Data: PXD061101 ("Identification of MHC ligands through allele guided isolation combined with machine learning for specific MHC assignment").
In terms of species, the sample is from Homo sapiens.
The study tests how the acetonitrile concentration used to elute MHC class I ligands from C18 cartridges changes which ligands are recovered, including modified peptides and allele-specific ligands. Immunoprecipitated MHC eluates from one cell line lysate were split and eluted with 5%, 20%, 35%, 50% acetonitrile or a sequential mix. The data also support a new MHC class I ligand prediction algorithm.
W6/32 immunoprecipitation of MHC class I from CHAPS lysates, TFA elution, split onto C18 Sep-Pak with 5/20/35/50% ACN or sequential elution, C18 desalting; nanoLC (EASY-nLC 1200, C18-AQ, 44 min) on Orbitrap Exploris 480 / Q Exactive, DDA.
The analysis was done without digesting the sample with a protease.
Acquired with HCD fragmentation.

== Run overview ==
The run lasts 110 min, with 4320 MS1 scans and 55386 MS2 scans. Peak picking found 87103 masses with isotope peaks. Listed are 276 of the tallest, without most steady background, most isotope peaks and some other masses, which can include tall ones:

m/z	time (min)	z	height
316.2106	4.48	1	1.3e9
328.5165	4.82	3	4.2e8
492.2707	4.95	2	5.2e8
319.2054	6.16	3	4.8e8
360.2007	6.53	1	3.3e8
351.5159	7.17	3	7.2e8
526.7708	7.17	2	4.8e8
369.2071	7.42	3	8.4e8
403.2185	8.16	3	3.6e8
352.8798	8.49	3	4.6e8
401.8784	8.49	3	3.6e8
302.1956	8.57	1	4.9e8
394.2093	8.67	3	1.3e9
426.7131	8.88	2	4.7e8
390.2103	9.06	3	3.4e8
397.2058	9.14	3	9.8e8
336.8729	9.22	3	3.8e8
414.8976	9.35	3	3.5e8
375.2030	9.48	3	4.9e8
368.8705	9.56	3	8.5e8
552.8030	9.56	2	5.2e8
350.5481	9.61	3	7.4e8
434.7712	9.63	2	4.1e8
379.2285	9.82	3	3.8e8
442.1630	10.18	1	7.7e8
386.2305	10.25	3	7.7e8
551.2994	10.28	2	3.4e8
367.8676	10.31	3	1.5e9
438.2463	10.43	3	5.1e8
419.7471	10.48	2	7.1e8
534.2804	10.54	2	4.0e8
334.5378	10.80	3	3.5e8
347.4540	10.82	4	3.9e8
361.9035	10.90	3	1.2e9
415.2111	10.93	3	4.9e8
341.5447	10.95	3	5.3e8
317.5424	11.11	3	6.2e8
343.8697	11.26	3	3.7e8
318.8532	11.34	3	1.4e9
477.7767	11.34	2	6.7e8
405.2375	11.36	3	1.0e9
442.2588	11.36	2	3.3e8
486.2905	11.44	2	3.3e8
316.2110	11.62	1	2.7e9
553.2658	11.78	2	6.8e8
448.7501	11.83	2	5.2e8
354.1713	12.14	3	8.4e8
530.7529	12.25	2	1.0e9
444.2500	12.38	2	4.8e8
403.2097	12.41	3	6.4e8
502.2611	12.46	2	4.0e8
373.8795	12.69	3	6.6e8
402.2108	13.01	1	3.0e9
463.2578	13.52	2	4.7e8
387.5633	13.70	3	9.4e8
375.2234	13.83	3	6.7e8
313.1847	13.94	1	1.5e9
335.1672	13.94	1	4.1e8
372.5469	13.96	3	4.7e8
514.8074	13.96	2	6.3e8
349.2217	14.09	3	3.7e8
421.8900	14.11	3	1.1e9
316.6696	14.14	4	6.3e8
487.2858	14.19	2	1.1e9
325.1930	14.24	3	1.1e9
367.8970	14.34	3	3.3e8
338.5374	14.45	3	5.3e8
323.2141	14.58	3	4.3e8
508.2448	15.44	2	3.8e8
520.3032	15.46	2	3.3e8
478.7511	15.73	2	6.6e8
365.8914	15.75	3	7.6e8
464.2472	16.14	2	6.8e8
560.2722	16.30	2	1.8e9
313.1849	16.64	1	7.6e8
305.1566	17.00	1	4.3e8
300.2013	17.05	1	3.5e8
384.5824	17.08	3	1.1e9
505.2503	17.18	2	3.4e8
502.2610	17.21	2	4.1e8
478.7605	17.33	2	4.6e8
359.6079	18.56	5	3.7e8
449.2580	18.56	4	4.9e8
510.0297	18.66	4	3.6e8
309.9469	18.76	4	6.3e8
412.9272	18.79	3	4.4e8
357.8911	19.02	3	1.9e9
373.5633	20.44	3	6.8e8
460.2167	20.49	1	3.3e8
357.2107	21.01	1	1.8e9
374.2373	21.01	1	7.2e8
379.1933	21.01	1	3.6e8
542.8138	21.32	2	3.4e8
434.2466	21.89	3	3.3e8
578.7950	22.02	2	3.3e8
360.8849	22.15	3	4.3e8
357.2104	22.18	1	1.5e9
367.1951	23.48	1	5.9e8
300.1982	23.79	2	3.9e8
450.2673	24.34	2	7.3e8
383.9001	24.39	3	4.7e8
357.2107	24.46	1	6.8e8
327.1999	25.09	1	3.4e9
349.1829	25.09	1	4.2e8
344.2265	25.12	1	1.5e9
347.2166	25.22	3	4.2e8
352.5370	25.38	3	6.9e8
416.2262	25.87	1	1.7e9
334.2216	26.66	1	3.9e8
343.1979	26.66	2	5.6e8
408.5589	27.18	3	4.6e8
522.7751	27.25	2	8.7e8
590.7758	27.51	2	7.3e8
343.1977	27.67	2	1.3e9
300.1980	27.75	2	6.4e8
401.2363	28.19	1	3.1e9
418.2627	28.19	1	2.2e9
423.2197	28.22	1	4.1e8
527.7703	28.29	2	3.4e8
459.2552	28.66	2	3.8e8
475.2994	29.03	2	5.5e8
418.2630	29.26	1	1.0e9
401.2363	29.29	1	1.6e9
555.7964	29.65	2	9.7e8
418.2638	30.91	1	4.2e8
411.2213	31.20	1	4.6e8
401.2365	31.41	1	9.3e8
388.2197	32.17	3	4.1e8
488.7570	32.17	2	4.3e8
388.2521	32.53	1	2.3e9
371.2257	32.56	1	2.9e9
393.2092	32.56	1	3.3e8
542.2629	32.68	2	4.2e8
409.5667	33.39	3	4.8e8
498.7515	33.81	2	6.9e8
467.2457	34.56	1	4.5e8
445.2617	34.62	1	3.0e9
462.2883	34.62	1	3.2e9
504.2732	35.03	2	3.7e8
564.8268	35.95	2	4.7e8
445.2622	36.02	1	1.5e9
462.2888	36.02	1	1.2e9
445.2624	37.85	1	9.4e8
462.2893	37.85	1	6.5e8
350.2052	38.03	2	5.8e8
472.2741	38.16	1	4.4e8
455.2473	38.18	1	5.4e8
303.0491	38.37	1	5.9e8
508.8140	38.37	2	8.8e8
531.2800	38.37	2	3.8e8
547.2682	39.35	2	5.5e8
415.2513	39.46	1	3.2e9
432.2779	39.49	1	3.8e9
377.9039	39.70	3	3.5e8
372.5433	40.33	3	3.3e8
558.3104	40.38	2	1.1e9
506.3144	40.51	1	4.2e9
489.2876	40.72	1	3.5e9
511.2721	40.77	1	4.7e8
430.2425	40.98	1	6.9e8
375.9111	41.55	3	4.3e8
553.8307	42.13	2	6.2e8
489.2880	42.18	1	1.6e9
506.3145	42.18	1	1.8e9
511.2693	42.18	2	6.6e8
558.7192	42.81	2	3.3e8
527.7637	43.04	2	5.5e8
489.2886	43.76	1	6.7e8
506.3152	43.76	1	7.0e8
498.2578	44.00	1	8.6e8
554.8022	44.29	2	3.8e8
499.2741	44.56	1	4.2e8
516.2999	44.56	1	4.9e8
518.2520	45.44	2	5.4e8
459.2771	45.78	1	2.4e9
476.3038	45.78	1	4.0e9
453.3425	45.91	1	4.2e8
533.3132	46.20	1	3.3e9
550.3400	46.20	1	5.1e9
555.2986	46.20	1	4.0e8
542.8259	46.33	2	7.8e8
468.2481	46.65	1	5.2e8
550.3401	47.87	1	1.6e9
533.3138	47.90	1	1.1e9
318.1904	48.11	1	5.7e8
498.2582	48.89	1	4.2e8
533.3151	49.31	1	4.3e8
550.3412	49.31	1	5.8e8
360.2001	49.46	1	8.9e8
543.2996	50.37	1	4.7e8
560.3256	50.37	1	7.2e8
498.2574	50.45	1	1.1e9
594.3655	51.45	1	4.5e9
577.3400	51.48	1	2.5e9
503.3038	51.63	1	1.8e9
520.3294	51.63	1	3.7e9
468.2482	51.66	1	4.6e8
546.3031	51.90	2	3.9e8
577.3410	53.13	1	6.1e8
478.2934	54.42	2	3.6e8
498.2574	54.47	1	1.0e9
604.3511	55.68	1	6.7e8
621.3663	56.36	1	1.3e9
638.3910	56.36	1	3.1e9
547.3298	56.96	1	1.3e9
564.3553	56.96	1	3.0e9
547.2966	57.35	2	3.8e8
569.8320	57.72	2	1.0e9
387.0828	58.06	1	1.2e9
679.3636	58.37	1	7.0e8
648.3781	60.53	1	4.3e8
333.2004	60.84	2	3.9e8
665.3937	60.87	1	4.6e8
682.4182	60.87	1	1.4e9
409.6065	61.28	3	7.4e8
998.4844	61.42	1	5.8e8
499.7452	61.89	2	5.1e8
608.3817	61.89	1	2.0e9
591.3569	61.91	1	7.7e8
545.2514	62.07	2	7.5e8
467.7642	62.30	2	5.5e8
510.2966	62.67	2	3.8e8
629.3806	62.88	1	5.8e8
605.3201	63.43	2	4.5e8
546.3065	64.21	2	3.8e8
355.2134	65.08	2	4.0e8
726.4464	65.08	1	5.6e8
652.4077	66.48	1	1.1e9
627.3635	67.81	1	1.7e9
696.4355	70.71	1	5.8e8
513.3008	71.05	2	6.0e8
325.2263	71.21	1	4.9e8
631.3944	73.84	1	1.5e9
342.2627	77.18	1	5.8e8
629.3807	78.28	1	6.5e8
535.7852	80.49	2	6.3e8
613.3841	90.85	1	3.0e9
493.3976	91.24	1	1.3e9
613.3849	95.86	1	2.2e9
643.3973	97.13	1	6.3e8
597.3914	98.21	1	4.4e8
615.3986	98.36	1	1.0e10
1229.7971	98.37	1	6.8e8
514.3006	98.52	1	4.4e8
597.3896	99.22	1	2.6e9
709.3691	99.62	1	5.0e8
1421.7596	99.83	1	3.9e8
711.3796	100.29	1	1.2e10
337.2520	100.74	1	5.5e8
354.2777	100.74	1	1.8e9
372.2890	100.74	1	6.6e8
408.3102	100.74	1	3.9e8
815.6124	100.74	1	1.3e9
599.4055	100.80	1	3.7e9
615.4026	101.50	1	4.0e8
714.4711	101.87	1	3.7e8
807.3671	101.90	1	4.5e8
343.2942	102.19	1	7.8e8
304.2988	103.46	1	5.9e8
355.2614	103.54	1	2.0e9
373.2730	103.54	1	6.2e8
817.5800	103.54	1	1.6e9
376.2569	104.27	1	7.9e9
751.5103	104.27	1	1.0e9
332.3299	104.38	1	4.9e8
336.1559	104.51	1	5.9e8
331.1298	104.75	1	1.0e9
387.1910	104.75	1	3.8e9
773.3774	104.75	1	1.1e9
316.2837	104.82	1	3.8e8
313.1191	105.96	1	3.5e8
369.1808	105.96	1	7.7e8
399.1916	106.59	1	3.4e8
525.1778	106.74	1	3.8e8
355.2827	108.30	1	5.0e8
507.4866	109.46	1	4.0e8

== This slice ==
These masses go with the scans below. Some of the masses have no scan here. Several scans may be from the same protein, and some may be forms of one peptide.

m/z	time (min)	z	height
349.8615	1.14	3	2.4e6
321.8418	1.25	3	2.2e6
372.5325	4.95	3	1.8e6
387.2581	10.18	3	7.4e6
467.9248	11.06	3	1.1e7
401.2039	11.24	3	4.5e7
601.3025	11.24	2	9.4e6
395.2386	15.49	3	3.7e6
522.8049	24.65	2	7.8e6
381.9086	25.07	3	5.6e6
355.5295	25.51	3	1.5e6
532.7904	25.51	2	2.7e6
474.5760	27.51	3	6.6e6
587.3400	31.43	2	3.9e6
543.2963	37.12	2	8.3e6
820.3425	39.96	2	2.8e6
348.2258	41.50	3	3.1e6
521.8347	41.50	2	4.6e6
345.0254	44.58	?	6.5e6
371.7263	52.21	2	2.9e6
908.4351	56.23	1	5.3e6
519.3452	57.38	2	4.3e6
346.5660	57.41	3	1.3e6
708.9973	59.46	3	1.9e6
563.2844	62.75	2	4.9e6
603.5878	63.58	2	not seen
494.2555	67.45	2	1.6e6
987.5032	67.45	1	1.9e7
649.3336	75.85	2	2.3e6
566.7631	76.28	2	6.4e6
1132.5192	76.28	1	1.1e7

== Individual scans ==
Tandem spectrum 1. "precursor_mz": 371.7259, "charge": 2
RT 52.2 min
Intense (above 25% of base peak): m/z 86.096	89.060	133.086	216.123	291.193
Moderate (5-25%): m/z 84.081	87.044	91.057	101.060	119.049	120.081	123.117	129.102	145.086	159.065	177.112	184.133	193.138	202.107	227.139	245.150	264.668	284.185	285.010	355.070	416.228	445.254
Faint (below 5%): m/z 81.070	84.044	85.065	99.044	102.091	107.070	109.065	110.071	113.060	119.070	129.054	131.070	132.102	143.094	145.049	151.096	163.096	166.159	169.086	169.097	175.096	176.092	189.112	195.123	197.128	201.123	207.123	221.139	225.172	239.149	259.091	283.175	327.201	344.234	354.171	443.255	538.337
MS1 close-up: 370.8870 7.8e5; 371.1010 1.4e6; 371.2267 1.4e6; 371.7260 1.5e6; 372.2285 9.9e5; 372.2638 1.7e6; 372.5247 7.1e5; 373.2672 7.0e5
Best hit: none found

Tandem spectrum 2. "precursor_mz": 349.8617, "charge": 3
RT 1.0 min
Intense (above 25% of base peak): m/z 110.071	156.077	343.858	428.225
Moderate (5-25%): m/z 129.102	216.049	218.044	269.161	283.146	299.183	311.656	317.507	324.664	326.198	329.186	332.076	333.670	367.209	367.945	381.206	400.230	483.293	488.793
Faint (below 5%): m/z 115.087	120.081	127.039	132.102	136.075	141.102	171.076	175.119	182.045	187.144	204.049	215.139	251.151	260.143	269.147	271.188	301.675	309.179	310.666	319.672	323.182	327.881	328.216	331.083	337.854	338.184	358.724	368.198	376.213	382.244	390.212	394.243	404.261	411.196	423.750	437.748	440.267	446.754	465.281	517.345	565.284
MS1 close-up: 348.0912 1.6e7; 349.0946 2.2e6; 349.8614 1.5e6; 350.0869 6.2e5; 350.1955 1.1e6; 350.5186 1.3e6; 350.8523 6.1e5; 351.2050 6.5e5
Best hit: RAAEHTLLH
Est. probability: 99%
Alternative assignments: none in contention
From: 3'-5' exoribonuclease HELZ2 (HELZ2, Q9BYK8)
Assigned peaks: imm(H) 110.071, y1 156.077, int(TL-28) 187.144, int(TL) 215.139, y2-18 251.151, y2 269.161, a3 271.188, b5^2+ 283.146, b3 299.183, y5-18^2+ 301.675, b6-18^2+ 324.664, b6^2+ 333.670, parent-18^3+ 343.858, b7-18^2+ 381.206, y3 382.244, b7^2+ 390.212, a4 400.230, b4-17 411.196, b4 428.225, b8-18^2+ 437.748, b8^2+ 446.754, y4-18 465.281, y4 483.293, b5 565.284

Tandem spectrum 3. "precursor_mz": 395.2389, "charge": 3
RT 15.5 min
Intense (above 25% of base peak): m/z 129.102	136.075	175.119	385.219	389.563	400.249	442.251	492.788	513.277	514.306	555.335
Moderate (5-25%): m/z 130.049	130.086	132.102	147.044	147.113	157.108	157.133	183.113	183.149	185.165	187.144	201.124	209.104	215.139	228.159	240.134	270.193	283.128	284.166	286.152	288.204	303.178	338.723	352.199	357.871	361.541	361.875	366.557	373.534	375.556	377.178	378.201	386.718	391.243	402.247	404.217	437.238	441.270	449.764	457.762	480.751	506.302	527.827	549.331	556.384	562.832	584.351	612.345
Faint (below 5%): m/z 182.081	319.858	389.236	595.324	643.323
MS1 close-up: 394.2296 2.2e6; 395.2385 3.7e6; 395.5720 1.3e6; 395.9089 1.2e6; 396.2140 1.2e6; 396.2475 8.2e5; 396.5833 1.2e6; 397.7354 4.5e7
Best hit: REVQLRVQR
Est. probability: 65%
Alternative assignments: RRELVQVQR - 20%; RLDQVIRQR - 5%
Another sequence also explains some of the peaks.
Assigned peaks, taking the likeliest candidate: y1-18 157.108, y1 175.119, b2 286.152, y2 303.178, b3 385.219, parent-18^3+ 389.236, parent-17^3+ 389.563, y6^2+ 400.249, y3 402.247, b7^2+ 441.270, b4 513.277, y8^2+ 514.306

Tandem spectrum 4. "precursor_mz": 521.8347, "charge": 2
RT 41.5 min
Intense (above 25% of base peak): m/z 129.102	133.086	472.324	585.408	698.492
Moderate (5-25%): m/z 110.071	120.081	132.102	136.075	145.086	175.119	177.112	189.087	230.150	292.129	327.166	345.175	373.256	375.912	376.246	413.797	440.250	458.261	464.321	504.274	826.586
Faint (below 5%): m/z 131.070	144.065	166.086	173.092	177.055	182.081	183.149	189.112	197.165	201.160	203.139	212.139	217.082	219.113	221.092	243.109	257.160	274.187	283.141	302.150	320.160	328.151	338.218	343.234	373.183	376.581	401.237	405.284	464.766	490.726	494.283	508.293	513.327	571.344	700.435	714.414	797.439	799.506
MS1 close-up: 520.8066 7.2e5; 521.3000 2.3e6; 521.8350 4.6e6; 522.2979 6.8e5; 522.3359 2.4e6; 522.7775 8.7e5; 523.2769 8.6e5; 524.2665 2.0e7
Best hit: DTKLIVVVR
Est. probability: 99%
Alternative assignments: none in contention
From: Heparan sulfate glucosamine 3-O-sulfotransferase 3B1 (HS3ST3B1, Q9Y662) (or a close relative)
Assigned peaks: y1 175.119, a2 189.087, int(TK-18) 212.139, b2 217.082, int(TK) 230.150, y2-17 257.160, y2 274.187, b3-18 327.166, b3-17 328.151, int(TKL) 343.234, b3 345.175, y3 373.256, y7-17^2+ 405.284, y7^2+ 413.797, b4-18 440.250, b4 458.261, y8^2+ 464.321, y4 472.324, b5 571.344, y5 585.408, y6 698.492, y7 826.586

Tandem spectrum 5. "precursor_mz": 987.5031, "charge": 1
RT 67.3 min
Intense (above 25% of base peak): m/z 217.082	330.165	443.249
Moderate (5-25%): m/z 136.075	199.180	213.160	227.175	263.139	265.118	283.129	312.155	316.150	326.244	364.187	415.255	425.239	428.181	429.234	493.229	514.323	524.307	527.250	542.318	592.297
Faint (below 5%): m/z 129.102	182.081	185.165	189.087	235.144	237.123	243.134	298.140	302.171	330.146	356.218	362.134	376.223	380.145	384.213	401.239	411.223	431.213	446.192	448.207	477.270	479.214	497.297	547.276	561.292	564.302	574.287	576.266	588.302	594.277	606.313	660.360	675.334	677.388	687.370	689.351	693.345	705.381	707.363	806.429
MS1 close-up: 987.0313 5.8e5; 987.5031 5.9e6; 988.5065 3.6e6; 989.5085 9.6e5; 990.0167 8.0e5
Best hit: SELIVYTY
Est. probability: 99%
Alternative assignments: none in contention
From: Protein disulfide-isomerase TMX3 (TMX3, Q96JJ7)
Assigned peaks: imm(Y) 136.075, y1 182.081, int(IV-28) 185.165, a2 189.087, int(LI-28) 199.180, int(IV) 213.160, b2 217.082, int(LI) 227.175, int(VY-28) 235.144, int(EL) 243.134, int(VY) 263.139, y2-18 265.118, y2 283.129, a3 302.171, int(LIV) 326.244, b3 330.165, int(ELI) 356.218, int(VYT) 364.187, int(IVY) 376.223, a4 415.255, b4-18 425.239, y3-18 428.181, b4 443.249, y3 446.192, int(IVYT) 477.270, a5 514.323, b5-18 524.307, y4-18 527.250, b5 542.318, a6 677.388, b6-18 687.370, b6 705.381, b7 806.429

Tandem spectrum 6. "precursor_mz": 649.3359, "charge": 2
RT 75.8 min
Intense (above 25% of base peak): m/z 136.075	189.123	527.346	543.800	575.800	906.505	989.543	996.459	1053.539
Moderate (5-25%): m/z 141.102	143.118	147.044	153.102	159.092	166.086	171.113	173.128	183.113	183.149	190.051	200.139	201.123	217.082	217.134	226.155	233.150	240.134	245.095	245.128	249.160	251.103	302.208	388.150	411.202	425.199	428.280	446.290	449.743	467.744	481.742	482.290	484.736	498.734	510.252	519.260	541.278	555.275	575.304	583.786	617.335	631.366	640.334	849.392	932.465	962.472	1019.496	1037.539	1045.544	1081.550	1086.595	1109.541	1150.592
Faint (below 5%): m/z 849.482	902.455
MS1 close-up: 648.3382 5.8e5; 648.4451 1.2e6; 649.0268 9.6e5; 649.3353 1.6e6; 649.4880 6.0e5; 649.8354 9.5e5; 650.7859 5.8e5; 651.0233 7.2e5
Best hit: FPM(+15.99)GDRLYIGL
Est. probability: 99%
Alternative assignments: none in contention
From: Proteasome subunit beta type-3 (PSMB3, P49720)
Assigned peaks: imm(Y) 136.075, y2-18 171.113, y2 189.123, a2 217.134, int(PM(+15.99)) 245.095, b2 245.128, y3 302.208, b8^2+ 498.734, y10-64^2+ 543.800, b9^2+ 555.275, y10^2+ 575.800, b10^2+ 583.786, parent-64^2+ 617.335, parent-18^2+ 640.334, y7 849.482, y8 906.505, b8-64 932.465, y9-64 989.543, b8 996.459, b9-64 1045.544, y9 1053.539, a9 1081.550, y10-64 1086.595, b9 1109.541, y10 1150.592

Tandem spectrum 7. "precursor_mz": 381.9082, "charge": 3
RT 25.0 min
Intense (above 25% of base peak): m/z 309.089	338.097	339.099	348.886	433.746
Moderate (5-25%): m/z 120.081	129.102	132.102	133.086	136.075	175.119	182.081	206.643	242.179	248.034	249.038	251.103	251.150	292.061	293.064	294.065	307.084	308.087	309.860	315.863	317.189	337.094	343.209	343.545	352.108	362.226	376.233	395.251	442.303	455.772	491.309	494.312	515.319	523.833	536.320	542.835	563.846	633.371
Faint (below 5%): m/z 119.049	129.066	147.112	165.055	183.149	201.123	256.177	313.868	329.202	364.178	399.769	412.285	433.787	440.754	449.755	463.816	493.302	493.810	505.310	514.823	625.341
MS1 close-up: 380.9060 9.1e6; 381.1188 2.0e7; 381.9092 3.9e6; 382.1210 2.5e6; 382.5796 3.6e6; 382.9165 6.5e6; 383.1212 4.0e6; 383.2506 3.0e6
Best hit: RVRVPYRVV
Est. probability: 99%
Alternative assignments: none in contention
From: RNA-binding protein MEX3A (MEX3A, A1L020)
Assigned peaks: b2-17^2+ 120.081, imm(Y) 136.075, b3^2+ 206.643, b2 256.177, y5^2+ 317.189, parent-17^3+ 376.233, b3-17 395.251, b7-17^2+ 455.772, y8^2+ 494.312, b8-17^2+ 505.310, y4 536.320, y5 633.371

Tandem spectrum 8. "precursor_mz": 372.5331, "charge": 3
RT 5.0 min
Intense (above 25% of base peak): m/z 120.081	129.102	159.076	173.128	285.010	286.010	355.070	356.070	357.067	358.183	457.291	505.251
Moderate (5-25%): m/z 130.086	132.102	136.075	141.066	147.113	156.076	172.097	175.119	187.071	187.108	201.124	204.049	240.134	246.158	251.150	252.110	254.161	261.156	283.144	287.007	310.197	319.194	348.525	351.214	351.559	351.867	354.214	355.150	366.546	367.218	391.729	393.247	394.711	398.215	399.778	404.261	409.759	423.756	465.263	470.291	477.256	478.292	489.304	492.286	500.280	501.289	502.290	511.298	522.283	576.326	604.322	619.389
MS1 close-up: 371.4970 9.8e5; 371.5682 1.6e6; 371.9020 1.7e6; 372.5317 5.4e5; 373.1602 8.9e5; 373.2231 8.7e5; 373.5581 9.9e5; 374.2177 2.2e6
Best hit: DAFYSKTKR
Est. probability: 85%
Alternative assignments: none in contention
From: MBT domain-containing protein 1 (MBTD1, Q05BQ5)
Assigned peaks: imm(F) 120.081, imm(Y) 136.075, a2 159.076, y1 175.119, b2 187.071, y5^2+ 310.197, y6^2+ 391.729, y3 404.261, y7^2+ 465.263, y5 619.389

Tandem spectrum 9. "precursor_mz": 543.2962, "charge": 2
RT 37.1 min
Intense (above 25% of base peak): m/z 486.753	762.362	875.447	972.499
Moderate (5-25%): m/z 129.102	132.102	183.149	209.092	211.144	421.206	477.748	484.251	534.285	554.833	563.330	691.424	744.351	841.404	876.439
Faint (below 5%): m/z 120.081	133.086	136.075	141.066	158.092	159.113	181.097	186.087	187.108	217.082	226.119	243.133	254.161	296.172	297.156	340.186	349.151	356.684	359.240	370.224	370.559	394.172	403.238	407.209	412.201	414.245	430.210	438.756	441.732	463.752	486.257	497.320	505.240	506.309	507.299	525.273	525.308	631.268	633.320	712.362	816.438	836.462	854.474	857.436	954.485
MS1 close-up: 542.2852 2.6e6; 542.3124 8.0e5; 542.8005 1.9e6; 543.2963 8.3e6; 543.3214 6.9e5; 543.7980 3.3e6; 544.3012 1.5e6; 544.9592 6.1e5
Best hit: LPIEDRETI
Est. probability: 45%
Alternative assignments: IPIERESEL - 45%
Another sequence also explains some of the peaks.
Assigned peaks, taking the likeliest candidate: y1 132.102, a2 183.149, b2 211.144, int(IE) 243.133, int(PIE) 340.186, b8^2+ 477.748, y8^2+ 486.753, parent-18^2+ 534.285, y5 633.320, y6-18 744.351, y6 762.362, y7-18 857.436, y7 875.447, b8 954.485, y8 972.499

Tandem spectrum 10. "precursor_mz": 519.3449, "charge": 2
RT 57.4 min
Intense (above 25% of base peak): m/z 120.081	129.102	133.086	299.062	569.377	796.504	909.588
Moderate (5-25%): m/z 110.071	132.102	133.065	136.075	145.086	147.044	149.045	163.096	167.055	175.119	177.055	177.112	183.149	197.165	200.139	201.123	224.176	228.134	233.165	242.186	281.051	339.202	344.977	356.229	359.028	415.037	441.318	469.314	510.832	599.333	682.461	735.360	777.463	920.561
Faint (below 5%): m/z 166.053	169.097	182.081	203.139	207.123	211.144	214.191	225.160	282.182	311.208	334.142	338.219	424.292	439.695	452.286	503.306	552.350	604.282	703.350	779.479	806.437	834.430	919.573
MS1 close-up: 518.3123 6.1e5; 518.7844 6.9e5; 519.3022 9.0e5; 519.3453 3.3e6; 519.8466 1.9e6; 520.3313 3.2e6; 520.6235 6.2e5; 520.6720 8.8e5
Best hit: KLNIPAILR
Est. probability: 99%
Alternative assignments: none in contention
From: PHD finger protein 14 (PHF14, O94880)
Assigned peaks: y1 175.119, a2 214.191, b2-18 224.176, b2-17 225.160, b2 242.186, int(IPA) 282.182, b3-18 338.219, b3-17 339.202, b3 356.229, a4 441.318, b4-17 452.286, b4 469.314, parent-17^2+ 510.832, y5-17 552.350, y5 569.377, y6 682.461, y7-17 779.479, y7 796.504, y8 909.588

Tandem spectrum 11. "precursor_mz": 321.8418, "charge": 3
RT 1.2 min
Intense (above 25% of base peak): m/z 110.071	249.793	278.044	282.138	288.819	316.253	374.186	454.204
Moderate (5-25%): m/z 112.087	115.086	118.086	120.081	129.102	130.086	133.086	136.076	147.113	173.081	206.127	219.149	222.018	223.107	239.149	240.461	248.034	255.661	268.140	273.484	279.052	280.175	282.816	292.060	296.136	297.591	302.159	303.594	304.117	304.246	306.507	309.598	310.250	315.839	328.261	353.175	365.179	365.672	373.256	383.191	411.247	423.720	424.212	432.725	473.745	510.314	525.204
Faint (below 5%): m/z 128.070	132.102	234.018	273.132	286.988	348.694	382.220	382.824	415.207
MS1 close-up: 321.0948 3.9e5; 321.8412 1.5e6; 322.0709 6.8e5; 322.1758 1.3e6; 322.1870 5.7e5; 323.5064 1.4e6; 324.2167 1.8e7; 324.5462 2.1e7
Best hit: (-17.03)-QRADHRVV
Est. probability: 99%
Alternative assignments: none in contention
From: SURP and G-patch domain-containing protein 2 (SUGP2, Q8IX01)
Assigned peaks: imm(H) 110.071, imm(R-17) 112.087, y1 118.086, y4^2+ 255.661, b2 268.140, b5^2+ 296.136, parent-18^3+ 315.839, y6^2+ 348.694, b6-18^2+ 365.179, b6-17^2+ 365.672, y3 373.256, b6^2+ 374.186, b7-17^2+ 415.207, b7^2+ 423.720, b4 454.204, y4 510.314

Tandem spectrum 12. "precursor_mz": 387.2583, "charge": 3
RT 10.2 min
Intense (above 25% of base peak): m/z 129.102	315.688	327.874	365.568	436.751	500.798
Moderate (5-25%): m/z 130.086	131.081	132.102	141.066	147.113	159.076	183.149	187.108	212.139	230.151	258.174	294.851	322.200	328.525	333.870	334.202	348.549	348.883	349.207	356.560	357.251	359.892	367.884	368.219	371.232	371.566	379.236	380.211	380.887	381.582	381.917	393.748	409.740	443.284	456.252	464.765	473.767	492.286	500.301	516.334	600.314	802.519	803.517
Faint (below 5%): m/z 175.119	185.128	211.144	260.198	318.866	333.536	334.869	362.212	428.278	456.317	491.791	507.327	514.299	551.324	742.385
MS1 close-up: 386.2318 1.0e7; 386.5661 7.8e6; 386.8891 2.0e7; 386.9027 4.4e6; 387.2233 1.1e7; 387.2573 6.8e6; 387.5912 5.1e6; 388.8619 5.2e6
Best hit: KTKFAKVPLK
Est. probability: 90%
Alternative assignments: none in contention
From: Ribosomal biogenesis protein LAS1L (LAS1L, Q9Y4W2)
Assigned peaks: y1-18 129.102, y1-17 130.086, y1 147.113, b2-18 212.139, b2 230.151, y2 260.198, y3 357.251, parent-17^3+ 381.582, parent-17^3+ M+1 381.917, b7-17^2+ 393.748, y4 456.317, b9^2+ 507.327, y9^2+ 516.334, y7 802.519, b7 803.517

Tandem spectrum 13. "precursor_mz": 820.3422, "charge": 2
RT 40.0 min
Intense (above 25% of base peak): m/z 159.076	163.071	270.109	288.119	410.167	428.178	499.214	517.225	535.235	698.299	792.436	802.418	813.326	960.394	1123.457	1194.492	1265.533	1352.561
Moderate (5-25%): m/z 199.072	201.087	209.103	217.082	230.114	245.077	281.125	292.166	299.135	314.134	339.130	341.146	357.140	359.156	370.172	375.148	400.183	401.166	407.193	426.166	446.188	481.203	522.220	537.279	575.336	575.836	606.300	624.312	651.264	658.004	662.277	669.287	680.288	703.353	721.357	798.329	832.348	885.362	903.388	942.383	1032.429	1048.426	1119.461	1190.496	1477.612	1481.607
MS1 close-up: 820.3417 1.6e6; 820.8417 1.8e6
Best hit: SAESAAYFDYKDESG
Est. probability: 99%
Alternative assignments: none in contention
From: NEDD4 family-interacting protein 1 (NDFIP1, Q9BT67)
Assigned peaks: b2 159.076, y2 163.071, int(ES-18) 199.072, int(AE) 201.087, int(ES) 217.082, int(SAA) 230.114, int(DE) 245.077, b3-18 270.109, b3 288.119, int(YK) 292.166, b4-18 357.140, int(AESA) 359.156, b4 375.148, int(DYK) 407.193, int(YFD) 426.166, b5-18 428.178, b5 446.188, b6-18 499.214, b6 517.225, int(DYKD) 522.220, y5 535.235, b7-18 662.277, b7 680.288, y6 698.299, y7 813.326, b9 942.383, y8 960.394, y9 1123.457, y10 1194.492, y11 1265.533, y12 1352.561, b13 1477.612, y13 1481.607

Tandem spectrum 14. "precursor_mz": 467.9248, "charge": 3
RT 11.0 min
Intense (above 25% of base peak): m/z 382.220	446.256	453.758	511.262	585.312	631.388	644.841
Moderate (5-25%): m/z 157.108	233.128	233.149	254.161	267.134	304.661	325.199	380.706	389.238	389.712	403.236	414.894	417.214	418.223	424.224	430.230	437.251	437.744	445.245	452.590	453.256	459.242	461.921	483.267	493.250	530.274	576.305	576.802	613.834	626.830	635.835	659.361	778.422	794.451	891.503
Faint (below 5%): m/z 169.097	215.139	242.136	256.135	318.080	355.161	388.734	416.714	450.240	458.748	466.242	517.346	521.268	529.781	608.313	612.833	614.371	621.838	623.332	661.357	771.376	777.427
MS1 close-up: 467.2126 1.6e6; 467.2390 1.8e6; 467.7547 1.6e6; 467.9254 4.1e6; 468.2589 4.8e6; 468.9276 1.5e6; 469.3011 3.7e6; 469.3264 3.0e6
Best hit: RPAGEPYNRKTL
Est. probability: 99%
Alternative assignments: none in contention
From: Proline-rich protein 12 (PRR12, Q9ULL5)
Assigned peaks: int(PA) 169.097, y2-18 215.139, y2 233.149, b2 254.161, b5^2+ 256.135, b6^2+ 304.661, b3 325.199, int(PAGE) 355.161, b4 382.220, y7-18^2+ 437.251, y7-17^2+ 437.744, y7^2+ 446.256, parent-18^3+ 461.921, a5 483.267, b5-18 493.250, b5 511.262, y4 517.346, b9^2+ 521.268, b10-18^2+ 576.305, b10-17^2+ 576.802, b10^2+ 585.312, b6 608.313, y11^2+ 623.332, b11-18^2+ 626.830, y5 631.388, b11^2+ 635.835, int(PYNRK) 659.361, b7 771.376, y6-17 777.427, y6 794.451, y7 891.503

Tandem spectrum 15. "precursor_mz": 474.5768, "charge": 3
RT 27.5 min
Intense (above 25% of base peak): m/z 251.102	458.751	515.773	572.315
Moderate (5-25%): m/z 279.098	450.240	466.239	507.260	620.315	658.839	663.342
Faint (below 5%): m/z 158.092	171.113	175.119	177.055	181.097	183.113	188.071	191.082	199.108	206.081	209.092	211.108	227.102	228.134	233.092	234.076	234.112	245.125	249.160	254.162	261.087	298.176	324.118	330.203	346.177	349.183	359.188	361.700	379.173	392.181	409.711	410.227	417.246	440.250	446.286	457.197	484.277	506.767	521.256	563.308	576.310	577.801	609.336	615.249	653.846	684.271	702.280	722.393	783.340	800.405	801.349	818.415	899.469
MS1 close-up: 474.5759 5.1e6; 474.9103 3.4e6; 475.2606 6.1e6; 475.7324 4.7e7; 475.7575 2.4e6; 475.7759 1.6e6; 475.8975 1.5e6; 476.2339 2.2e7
Best hit: DYLNPRSGGISSR
Est. probability: 99%
Alternative assignments: none in contention
From: Cyclin-T1 (CCNT1, O60563)
Assigned peaks: y1-17 158.092, int(GI) 171.113, y1 175.119, int(LN) 228.134, y2-17 245.125, a2 251.102, int(PR) 254.162, b2-18 261.087, b2 279.098, y3 349.183, b3 392.181, y8^2+ 410.227, y9-17^2+ 450.240, y9^2+ 458.751, y10-18^2+ 506.767, y10-17^2+ 507.260, y10^2+ 515.773, y11-18^2+ 563.308, y11^2+ 572.315, y6 576.310, y12^2+ 653.846, y7 663.342, y9-17 899.469

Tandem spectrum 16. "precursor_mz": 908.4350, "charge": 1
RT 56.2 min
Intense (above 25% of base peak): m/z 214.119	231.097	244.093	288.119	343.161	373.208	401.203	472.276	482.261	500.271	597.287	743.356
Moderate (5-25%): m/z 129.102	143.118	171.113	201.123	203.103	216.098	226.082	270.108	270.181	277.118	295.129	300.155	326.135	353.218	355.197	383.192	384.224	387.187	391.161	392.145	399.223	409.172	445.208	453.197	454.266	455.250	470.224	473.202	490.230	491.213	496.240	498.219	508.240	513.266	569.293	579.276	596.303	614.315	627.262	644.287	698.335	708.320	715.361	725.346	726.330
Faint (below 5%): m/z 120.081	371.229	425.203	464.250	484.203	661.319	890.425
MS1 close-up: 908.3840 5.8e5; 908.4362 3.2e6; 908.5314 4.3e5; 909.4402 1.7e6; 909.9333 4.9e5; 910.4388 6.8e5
Best hit: TEGIVNEF
Est. probability: 99%
Alternative assignments: none in contention
From: cGMP-inhibited 3',5'-cyclic phosphodiesterase 3B (PDE3B, Q13370)
Assigned peaks: imm(F) 120.081, int(GI-28) 143.118, int(GI) 171.113, a2 203.103, int(VN) 214.119, int(NE-28) 216.098, int(NE-18) 226.082, b2 231.097, int(NE) 244.093, int(GIV) 270.181, y2-18 277.118, b3 288.119, y2 295.129, int(EGI) 300.155, int(VNE) 343.161, a4 373.208, b4-18 383.192, int(GIVN) 384.224, y3-18 391.161, int(EGIV) 399.223, b4 401.203, y3 409.172, a5 472.276, b5-18 482.261, y4-18 490.230, y4-17 491.213, b5 500.271, y4 508.240, b6-18 596.303, b6-17 597.287, b6 614.315, y6-17 661.319, a7 715.361, b7-18 725.346, b7-17 726.330, b7 743.356, parent-18 890.425

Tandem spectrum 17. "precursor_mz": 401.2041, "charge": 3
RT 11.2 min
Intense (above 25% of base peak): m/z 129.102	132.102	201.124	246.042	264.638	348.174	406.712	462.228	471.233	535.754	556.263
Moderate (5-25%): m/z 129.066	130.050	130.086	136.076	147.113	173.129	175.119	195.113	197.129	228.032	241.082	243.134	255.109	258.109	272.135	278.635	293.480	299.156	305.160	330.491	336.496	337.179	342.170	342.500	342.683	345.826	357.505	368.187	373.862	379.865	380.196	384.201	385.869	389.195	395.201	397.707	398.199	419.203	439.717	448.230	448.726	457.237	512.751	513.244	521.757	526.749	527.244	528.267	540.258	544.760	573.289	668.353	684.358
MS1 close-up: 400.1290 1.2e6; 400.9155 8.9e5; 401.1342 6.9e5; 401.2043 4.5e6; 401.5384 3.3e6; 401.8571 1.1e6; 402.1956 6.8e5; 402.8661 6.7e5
Best hit: DRFHKQEEL
Est. probability: 99%
Alternative assignments: none in contention
From: Intermembrane lipid transfer protein VPS13D (VPS13D, Q5THJ4)
Assigned peaks: y1 132.102, y2-18 243.134, b2-17 255.109, int(QE) 258.109, b2 272.135, b4^2+ 278.635, b5^2+ 342.683, parent-18^3+ 395.201, b6-18^2+ 397.707, b6-17^2+ 398.199, b6^2+ 406.712, b3 419.203, b7-18^2+ 462.228, b7^2+ 471.233, b8-18^2+ 526.749, b8-17^2+ 527.244, a4 528.267, b8^2+ 535.754, b4 556.263, b5 684.358

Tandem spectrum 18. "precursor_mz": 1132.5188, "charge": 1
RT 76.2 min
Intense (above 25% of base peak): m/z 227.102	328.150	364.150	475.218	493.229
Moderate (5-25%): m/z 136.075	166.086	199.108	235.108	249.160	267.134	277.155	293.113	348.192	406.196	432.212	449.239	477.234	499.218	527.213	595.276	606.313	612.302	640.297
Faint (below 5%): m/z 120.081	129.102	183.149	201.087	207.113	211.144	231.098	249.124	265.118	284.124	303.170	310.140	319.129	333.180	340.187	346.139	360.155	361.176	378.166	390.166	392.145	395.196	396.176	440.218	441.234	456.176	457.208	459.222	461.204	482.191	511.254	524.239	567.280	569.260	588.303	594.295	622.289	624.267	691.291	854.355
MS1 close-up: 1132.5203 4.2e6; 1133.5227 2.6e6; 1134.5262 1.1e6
Best hit: YEAYLPETF
Est. probability: 99%
Alternative assignments: none in contention
From: Stromal membrane-associated protein 2 (SMAP2, Q8WU79)
Assigned peaks: imm(F) 120.081, imm(Y) 136.075, y1 166.086, int(LP-28) 183.149, int(PE-28) 199.108, int(EA) 201.087, int(AY-28) 207.113, int(LP) 211.144, int(PE) 227.102, int(ET) 231.098, int(AY) 235.108, y2-18 249.124, int(YL-28) 249.160, a2 265.118, y2 267.134, int(YL) 277.155, b2 293.113, int(PET-18) 310.140, int(PET) 328.150, int(LPE) 340.187, int(AYL) 348.192, b3 364.150, y3-18 378.166, y3 396.176, int(LPET) 441.234, y4-18 475.218, int(EAYL) 477.234, y4 493.229, a4 499.218, b4 527.213, y5-18 588.303, y5 606.313, a5 612.302, b5-18 622.289, b5 640.297

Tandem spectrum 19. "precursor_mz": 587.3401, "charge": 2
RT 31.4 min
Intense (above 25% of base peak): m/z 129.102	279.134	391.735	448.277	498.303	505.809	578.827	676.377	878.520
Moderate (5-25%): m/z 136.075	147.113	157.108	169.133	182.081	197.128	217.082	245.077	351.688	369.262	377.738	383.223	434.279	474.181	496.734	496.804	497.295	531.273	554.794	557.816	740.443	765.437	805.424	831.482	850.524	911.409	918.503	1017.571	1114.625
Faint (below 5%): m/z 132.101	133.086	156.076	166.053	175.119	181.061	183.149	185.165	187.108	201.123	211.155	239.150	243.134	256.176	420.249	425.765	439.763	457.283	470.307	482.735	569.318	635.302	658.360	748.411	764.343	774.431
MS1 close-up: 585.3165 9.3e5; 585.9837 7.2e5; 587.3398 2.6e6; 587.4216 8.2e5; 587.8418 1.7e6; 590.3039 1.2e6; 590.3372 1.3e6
Best hit: RVIEQRIPY
Est. probability: 99%
Alternative assignments: none in contention
From: Death domain-associated protein 6 (DAXX, Q9UER7)
Assigned peaks: imm(Y) 136.075, y1 182.081, b2-17 239.150, int(IE) 243.134, b2 256.176, y2 279.134, b3 369.262, b6-17^2+ 383.223, b6^2+ 391.735, b7-17^2+ 439.763, b7^2+ 448.277, a4 470.307, b8^2+ 496.804, b4 498.303, parent-17^2+ 578.827, y5 676.377, b6-17 765.437, y6 805.424, b7-17 878.520, y7 918.503, y8 1017.571

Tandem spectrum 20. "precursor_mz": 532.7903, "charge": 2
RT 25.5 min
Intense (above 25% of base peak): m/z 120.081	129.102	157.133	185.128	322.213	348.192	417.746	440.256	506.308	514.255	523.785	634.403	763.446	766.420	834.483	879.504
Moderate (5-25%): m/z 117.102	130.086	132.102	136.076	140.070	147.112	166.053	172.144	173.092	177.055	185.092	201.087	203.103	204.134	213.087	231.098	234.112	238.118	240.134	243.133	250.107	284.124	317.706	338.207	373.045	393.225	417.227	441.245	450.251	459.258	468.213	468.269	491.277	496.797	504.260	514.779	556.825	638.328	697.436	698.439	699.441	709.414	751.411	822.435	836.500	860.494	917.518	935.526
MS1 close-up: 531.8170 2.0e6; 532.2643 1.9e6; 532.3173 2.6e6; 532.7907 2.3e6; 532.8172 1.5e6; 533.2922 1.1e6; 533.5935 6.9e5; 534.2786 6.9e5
Best hit: ETAEKLARF
Est. probability: 99%
Alternative assignments: none in contention
From: SURP and G-patch domain-containing protein 2 (SUGP2, Q8IX01)
Assigned peaks: imm(F) 120.081, a2 203.103, b2-18 213.087, b2 231.098, b3-18 284.124, y5^2+ 317.706, y3 393.225, y7^2+ 417.746, b8-18^2+ 441.245, b8^2+ 450.251, y8^2+ 468.269, y4 506.308, parent-18^2+ 523.785, y5 634.403, y6 763.446, y7 834.483, y8-18 917.518, y8 935.526

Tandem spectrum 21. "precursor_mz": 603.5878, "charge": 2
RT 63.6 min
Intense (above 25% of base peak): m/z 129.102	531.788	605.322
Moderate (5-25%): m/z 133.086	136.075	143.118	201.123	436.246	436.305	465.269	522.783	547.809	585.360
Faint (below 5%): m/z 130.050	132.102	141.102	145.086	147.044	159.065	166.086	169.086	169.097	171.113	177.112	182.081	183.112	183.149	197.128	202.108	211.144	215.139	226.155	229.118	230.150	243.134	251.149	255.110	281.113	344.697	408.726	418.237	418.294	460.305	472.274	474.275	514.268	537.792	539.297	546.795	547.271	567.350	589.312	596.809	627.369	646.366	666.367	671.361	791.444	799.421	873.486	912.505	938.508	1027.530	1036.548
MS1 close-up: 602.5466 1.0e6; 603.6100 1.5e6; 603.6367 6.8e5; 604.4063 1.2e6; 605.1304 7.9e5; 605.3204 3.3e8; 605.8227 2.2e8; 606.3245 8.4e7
Best hit: no peptide assigned

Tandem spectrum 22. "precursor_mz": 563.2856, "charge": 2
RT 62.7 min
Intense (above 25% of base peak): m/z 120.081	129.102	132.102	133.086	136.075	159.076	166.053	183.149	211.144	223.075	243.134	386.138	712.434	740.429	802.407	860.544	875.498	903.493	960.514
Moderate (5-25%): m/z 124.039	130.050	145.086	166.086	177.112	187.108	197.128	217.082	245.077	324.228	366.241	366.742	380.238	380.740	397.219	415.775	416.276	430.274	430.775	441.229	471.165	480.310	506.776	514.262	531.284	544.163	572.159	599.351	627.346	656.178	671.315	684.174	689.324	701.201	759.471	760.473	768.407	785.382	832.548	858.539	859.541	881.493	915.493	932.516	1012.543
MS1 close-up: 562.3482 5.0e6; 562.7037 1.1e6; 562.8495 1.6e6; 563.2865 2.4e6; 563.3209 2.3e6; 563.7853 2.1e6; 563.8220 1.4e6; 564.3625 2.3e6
Best hit: DELRLLYGM(+15.99)
Est. probability: 99%
Alternative assignments: none in contention
From: Ribosomal biogenesis protein LAS1L (LAS1L, Q9Y4W2)
Assigned peaks: imm(Y) 136.075, y2-64 159.076, y1 166.053, a2 217.082, y2 223.075, b2 245.077, y3 386.138, b4 514.262, parent-64^2+ 531.284, a5 599.351, b5 627.346, a6 712.434, b6 740.429, y6 768.407, a7 875.498, y7 881.493, b7 903.493, a8 932.516, b8 960.514
Likely also present: IPILYEHQL (2+, m/z 563.32): y1 132.102, b2 211.144, b3 324.228, y3 397.219, y5 689.324, y6 802.407, y7 915.493, y8 1012.543

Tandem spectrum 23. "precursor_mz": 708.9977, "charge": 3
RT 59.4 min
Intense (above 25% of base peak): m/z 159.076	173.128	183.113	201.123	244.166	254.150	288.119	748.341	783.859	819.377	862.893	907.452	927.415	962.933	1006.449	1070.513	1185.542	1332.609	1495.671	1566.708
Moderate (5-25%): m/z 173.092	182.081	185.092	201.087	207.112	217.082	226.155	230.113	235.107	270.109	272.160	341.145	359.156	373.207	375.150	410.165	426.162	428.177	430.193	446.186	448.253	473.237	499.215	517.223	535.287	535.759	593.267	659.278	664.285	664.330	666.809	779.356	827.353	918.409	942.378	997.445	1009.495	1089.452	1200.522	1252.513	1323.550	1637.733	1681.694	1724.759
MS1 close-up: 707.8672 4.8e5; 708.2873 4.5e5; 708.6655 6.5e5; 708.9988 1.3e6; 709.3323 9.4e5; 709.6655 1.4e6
Best hit: ISAESAAYFDYKDESGFPK
Est. probability: 99%
Alternative assignments: none in contention
From: NEDD4 family-interacting protein 1 (NDFIP1, Q9BT67)
Assigned peaks: int(SA) 159.076, int(AE-28) 173.092, a2 173.128, b2-18 183.113, int(AE) 201.087, b2 201.123, int(AY-28) 207.112, int(ES) 217.082, y2-18 226.155, int(SAA) 230.113, int(AY) 235.107, y2 244.166, b3-18 254.150, int(SAE-18) 270.109, b3 272.160, int(SAE) 288.119, int(AESA) 359.156, int(SAES) 375.150, int(YFD) 426.162, y4 448.253, y5 535.287, y9^2+ 535.759, y6 664.330, y11^2+ 666.809, y12^2+ 748.341, y7 779.356, y13^2+ 783.859, y14^2+ 819.377, y15^2+ 862.893, y8 907.452, y16-18^2+ 918.409, y16^2+ 927.415, y17^2+ 962.933, y18-18^2+ 997.445, y18^2+ 1006.449, y9 1070.513, y10 1185.542, b11-18 1200.522, y11 1332.609, y12 1495.671, y13 1566.708, y14 1637.733

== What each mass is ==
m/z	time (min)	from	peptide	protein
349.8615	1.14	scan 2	RAAEHTLLH	HELZ2
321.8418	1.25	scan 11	(-17.03)-QRADHRVV	SUGP2
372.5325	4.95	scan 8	DAFYSKTKR	MBTD1
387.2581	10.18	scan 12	KTKFAKVPLK	LAS1L
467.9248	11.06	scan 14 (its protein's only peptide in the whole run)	RPAGEPYNRKTL	PRR12 (rests on one peptide)
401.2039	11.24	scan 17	DRFHKQEEL	VPS13D
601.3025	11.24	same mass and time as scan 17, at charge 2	DRFHKQEEL	VPS13D
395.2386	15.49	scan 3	REVQLRVQR (uncertain)	-
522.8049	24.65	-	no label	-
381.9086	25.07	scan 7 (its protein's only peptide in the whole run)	RVRVPYRVV	MEX3A (rests on one peptide)
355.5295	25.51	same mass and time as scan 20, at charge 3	ETAEKLARF	SUGP2
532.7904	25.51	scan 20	ETAEKLARF	SUGP2
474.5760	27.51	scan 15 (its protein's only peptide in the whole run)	DYLNPRSGGISSR	CCNT1 (rests on one peptide)
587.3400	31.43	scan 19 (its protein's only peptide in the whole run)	RVIEQRIPY	DAXX (rests on one peptide)
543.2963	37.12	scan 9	LPIEDRETI (only a guess)	-
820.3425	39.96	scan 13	SAESAAYFDYKDESG	NDFIP1
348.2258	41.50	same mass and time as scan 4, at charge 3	DTKLIVVVR	HS3ST3B1 (or a close relative)
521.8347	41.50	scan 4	DTKLIVVVR	HS3ST3B1 (or a close relative)
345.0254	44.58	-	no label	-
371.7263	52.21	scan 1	no label	-
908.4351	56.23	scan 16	TEGIVNEF	PDE3B
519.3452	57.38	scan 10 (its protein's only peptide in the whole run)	KLNIPAILR	PHF14 (rests on one peptide)
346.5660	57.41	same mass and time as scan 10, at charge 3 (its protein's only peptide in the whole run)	KLNIPAILR	PHF14 (rests on one peptide)
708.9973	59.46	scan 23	ISAESAAYFDYKDESGFPK	NDFIP1
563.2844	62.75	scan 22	DELRLLYGM(+15.99)	LAS1L
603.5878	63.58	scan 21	no label	-
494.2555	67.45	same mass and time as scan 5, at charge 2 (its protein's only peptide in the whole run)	SELIVYTY	TMX3 (rests on one peptide)
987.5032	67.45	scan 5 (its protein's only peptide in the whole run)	SELIVYTY	TMX3 (rests on one peptide)
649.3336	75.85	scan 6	FPM(+15.99)GDRLYIGL	PSMB3
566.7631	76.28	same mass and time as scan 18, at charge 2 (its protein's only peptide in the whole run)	YEAYLPETF	SMAP2 (rests on one peptide)
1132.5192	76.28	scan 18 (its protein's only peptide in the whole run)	YEAYLPETF	SMAP2 (rests on one peptide)

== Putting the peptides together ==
- Scans 11 and 20: 2 peptides of SURP and G-patch domain-containing protein 2 (SUGP2, Q8IX01). These scans cover residues 580-587 and 786-794 of its 1082 residues.
- Scans 12 and 22: 2 peptides of Ribosomal biogenesis protein LAS1L (LAS1L, Q9Y4W2). These scans cover residues 109-117 and 130-139 of its 734 residues.
- Scans 13 and 23: 2 peptides of NEDD4 family-interacting protein 1 (NDFIP1, Q9BT67). These scans cover residues 45-63 of its 221 residues.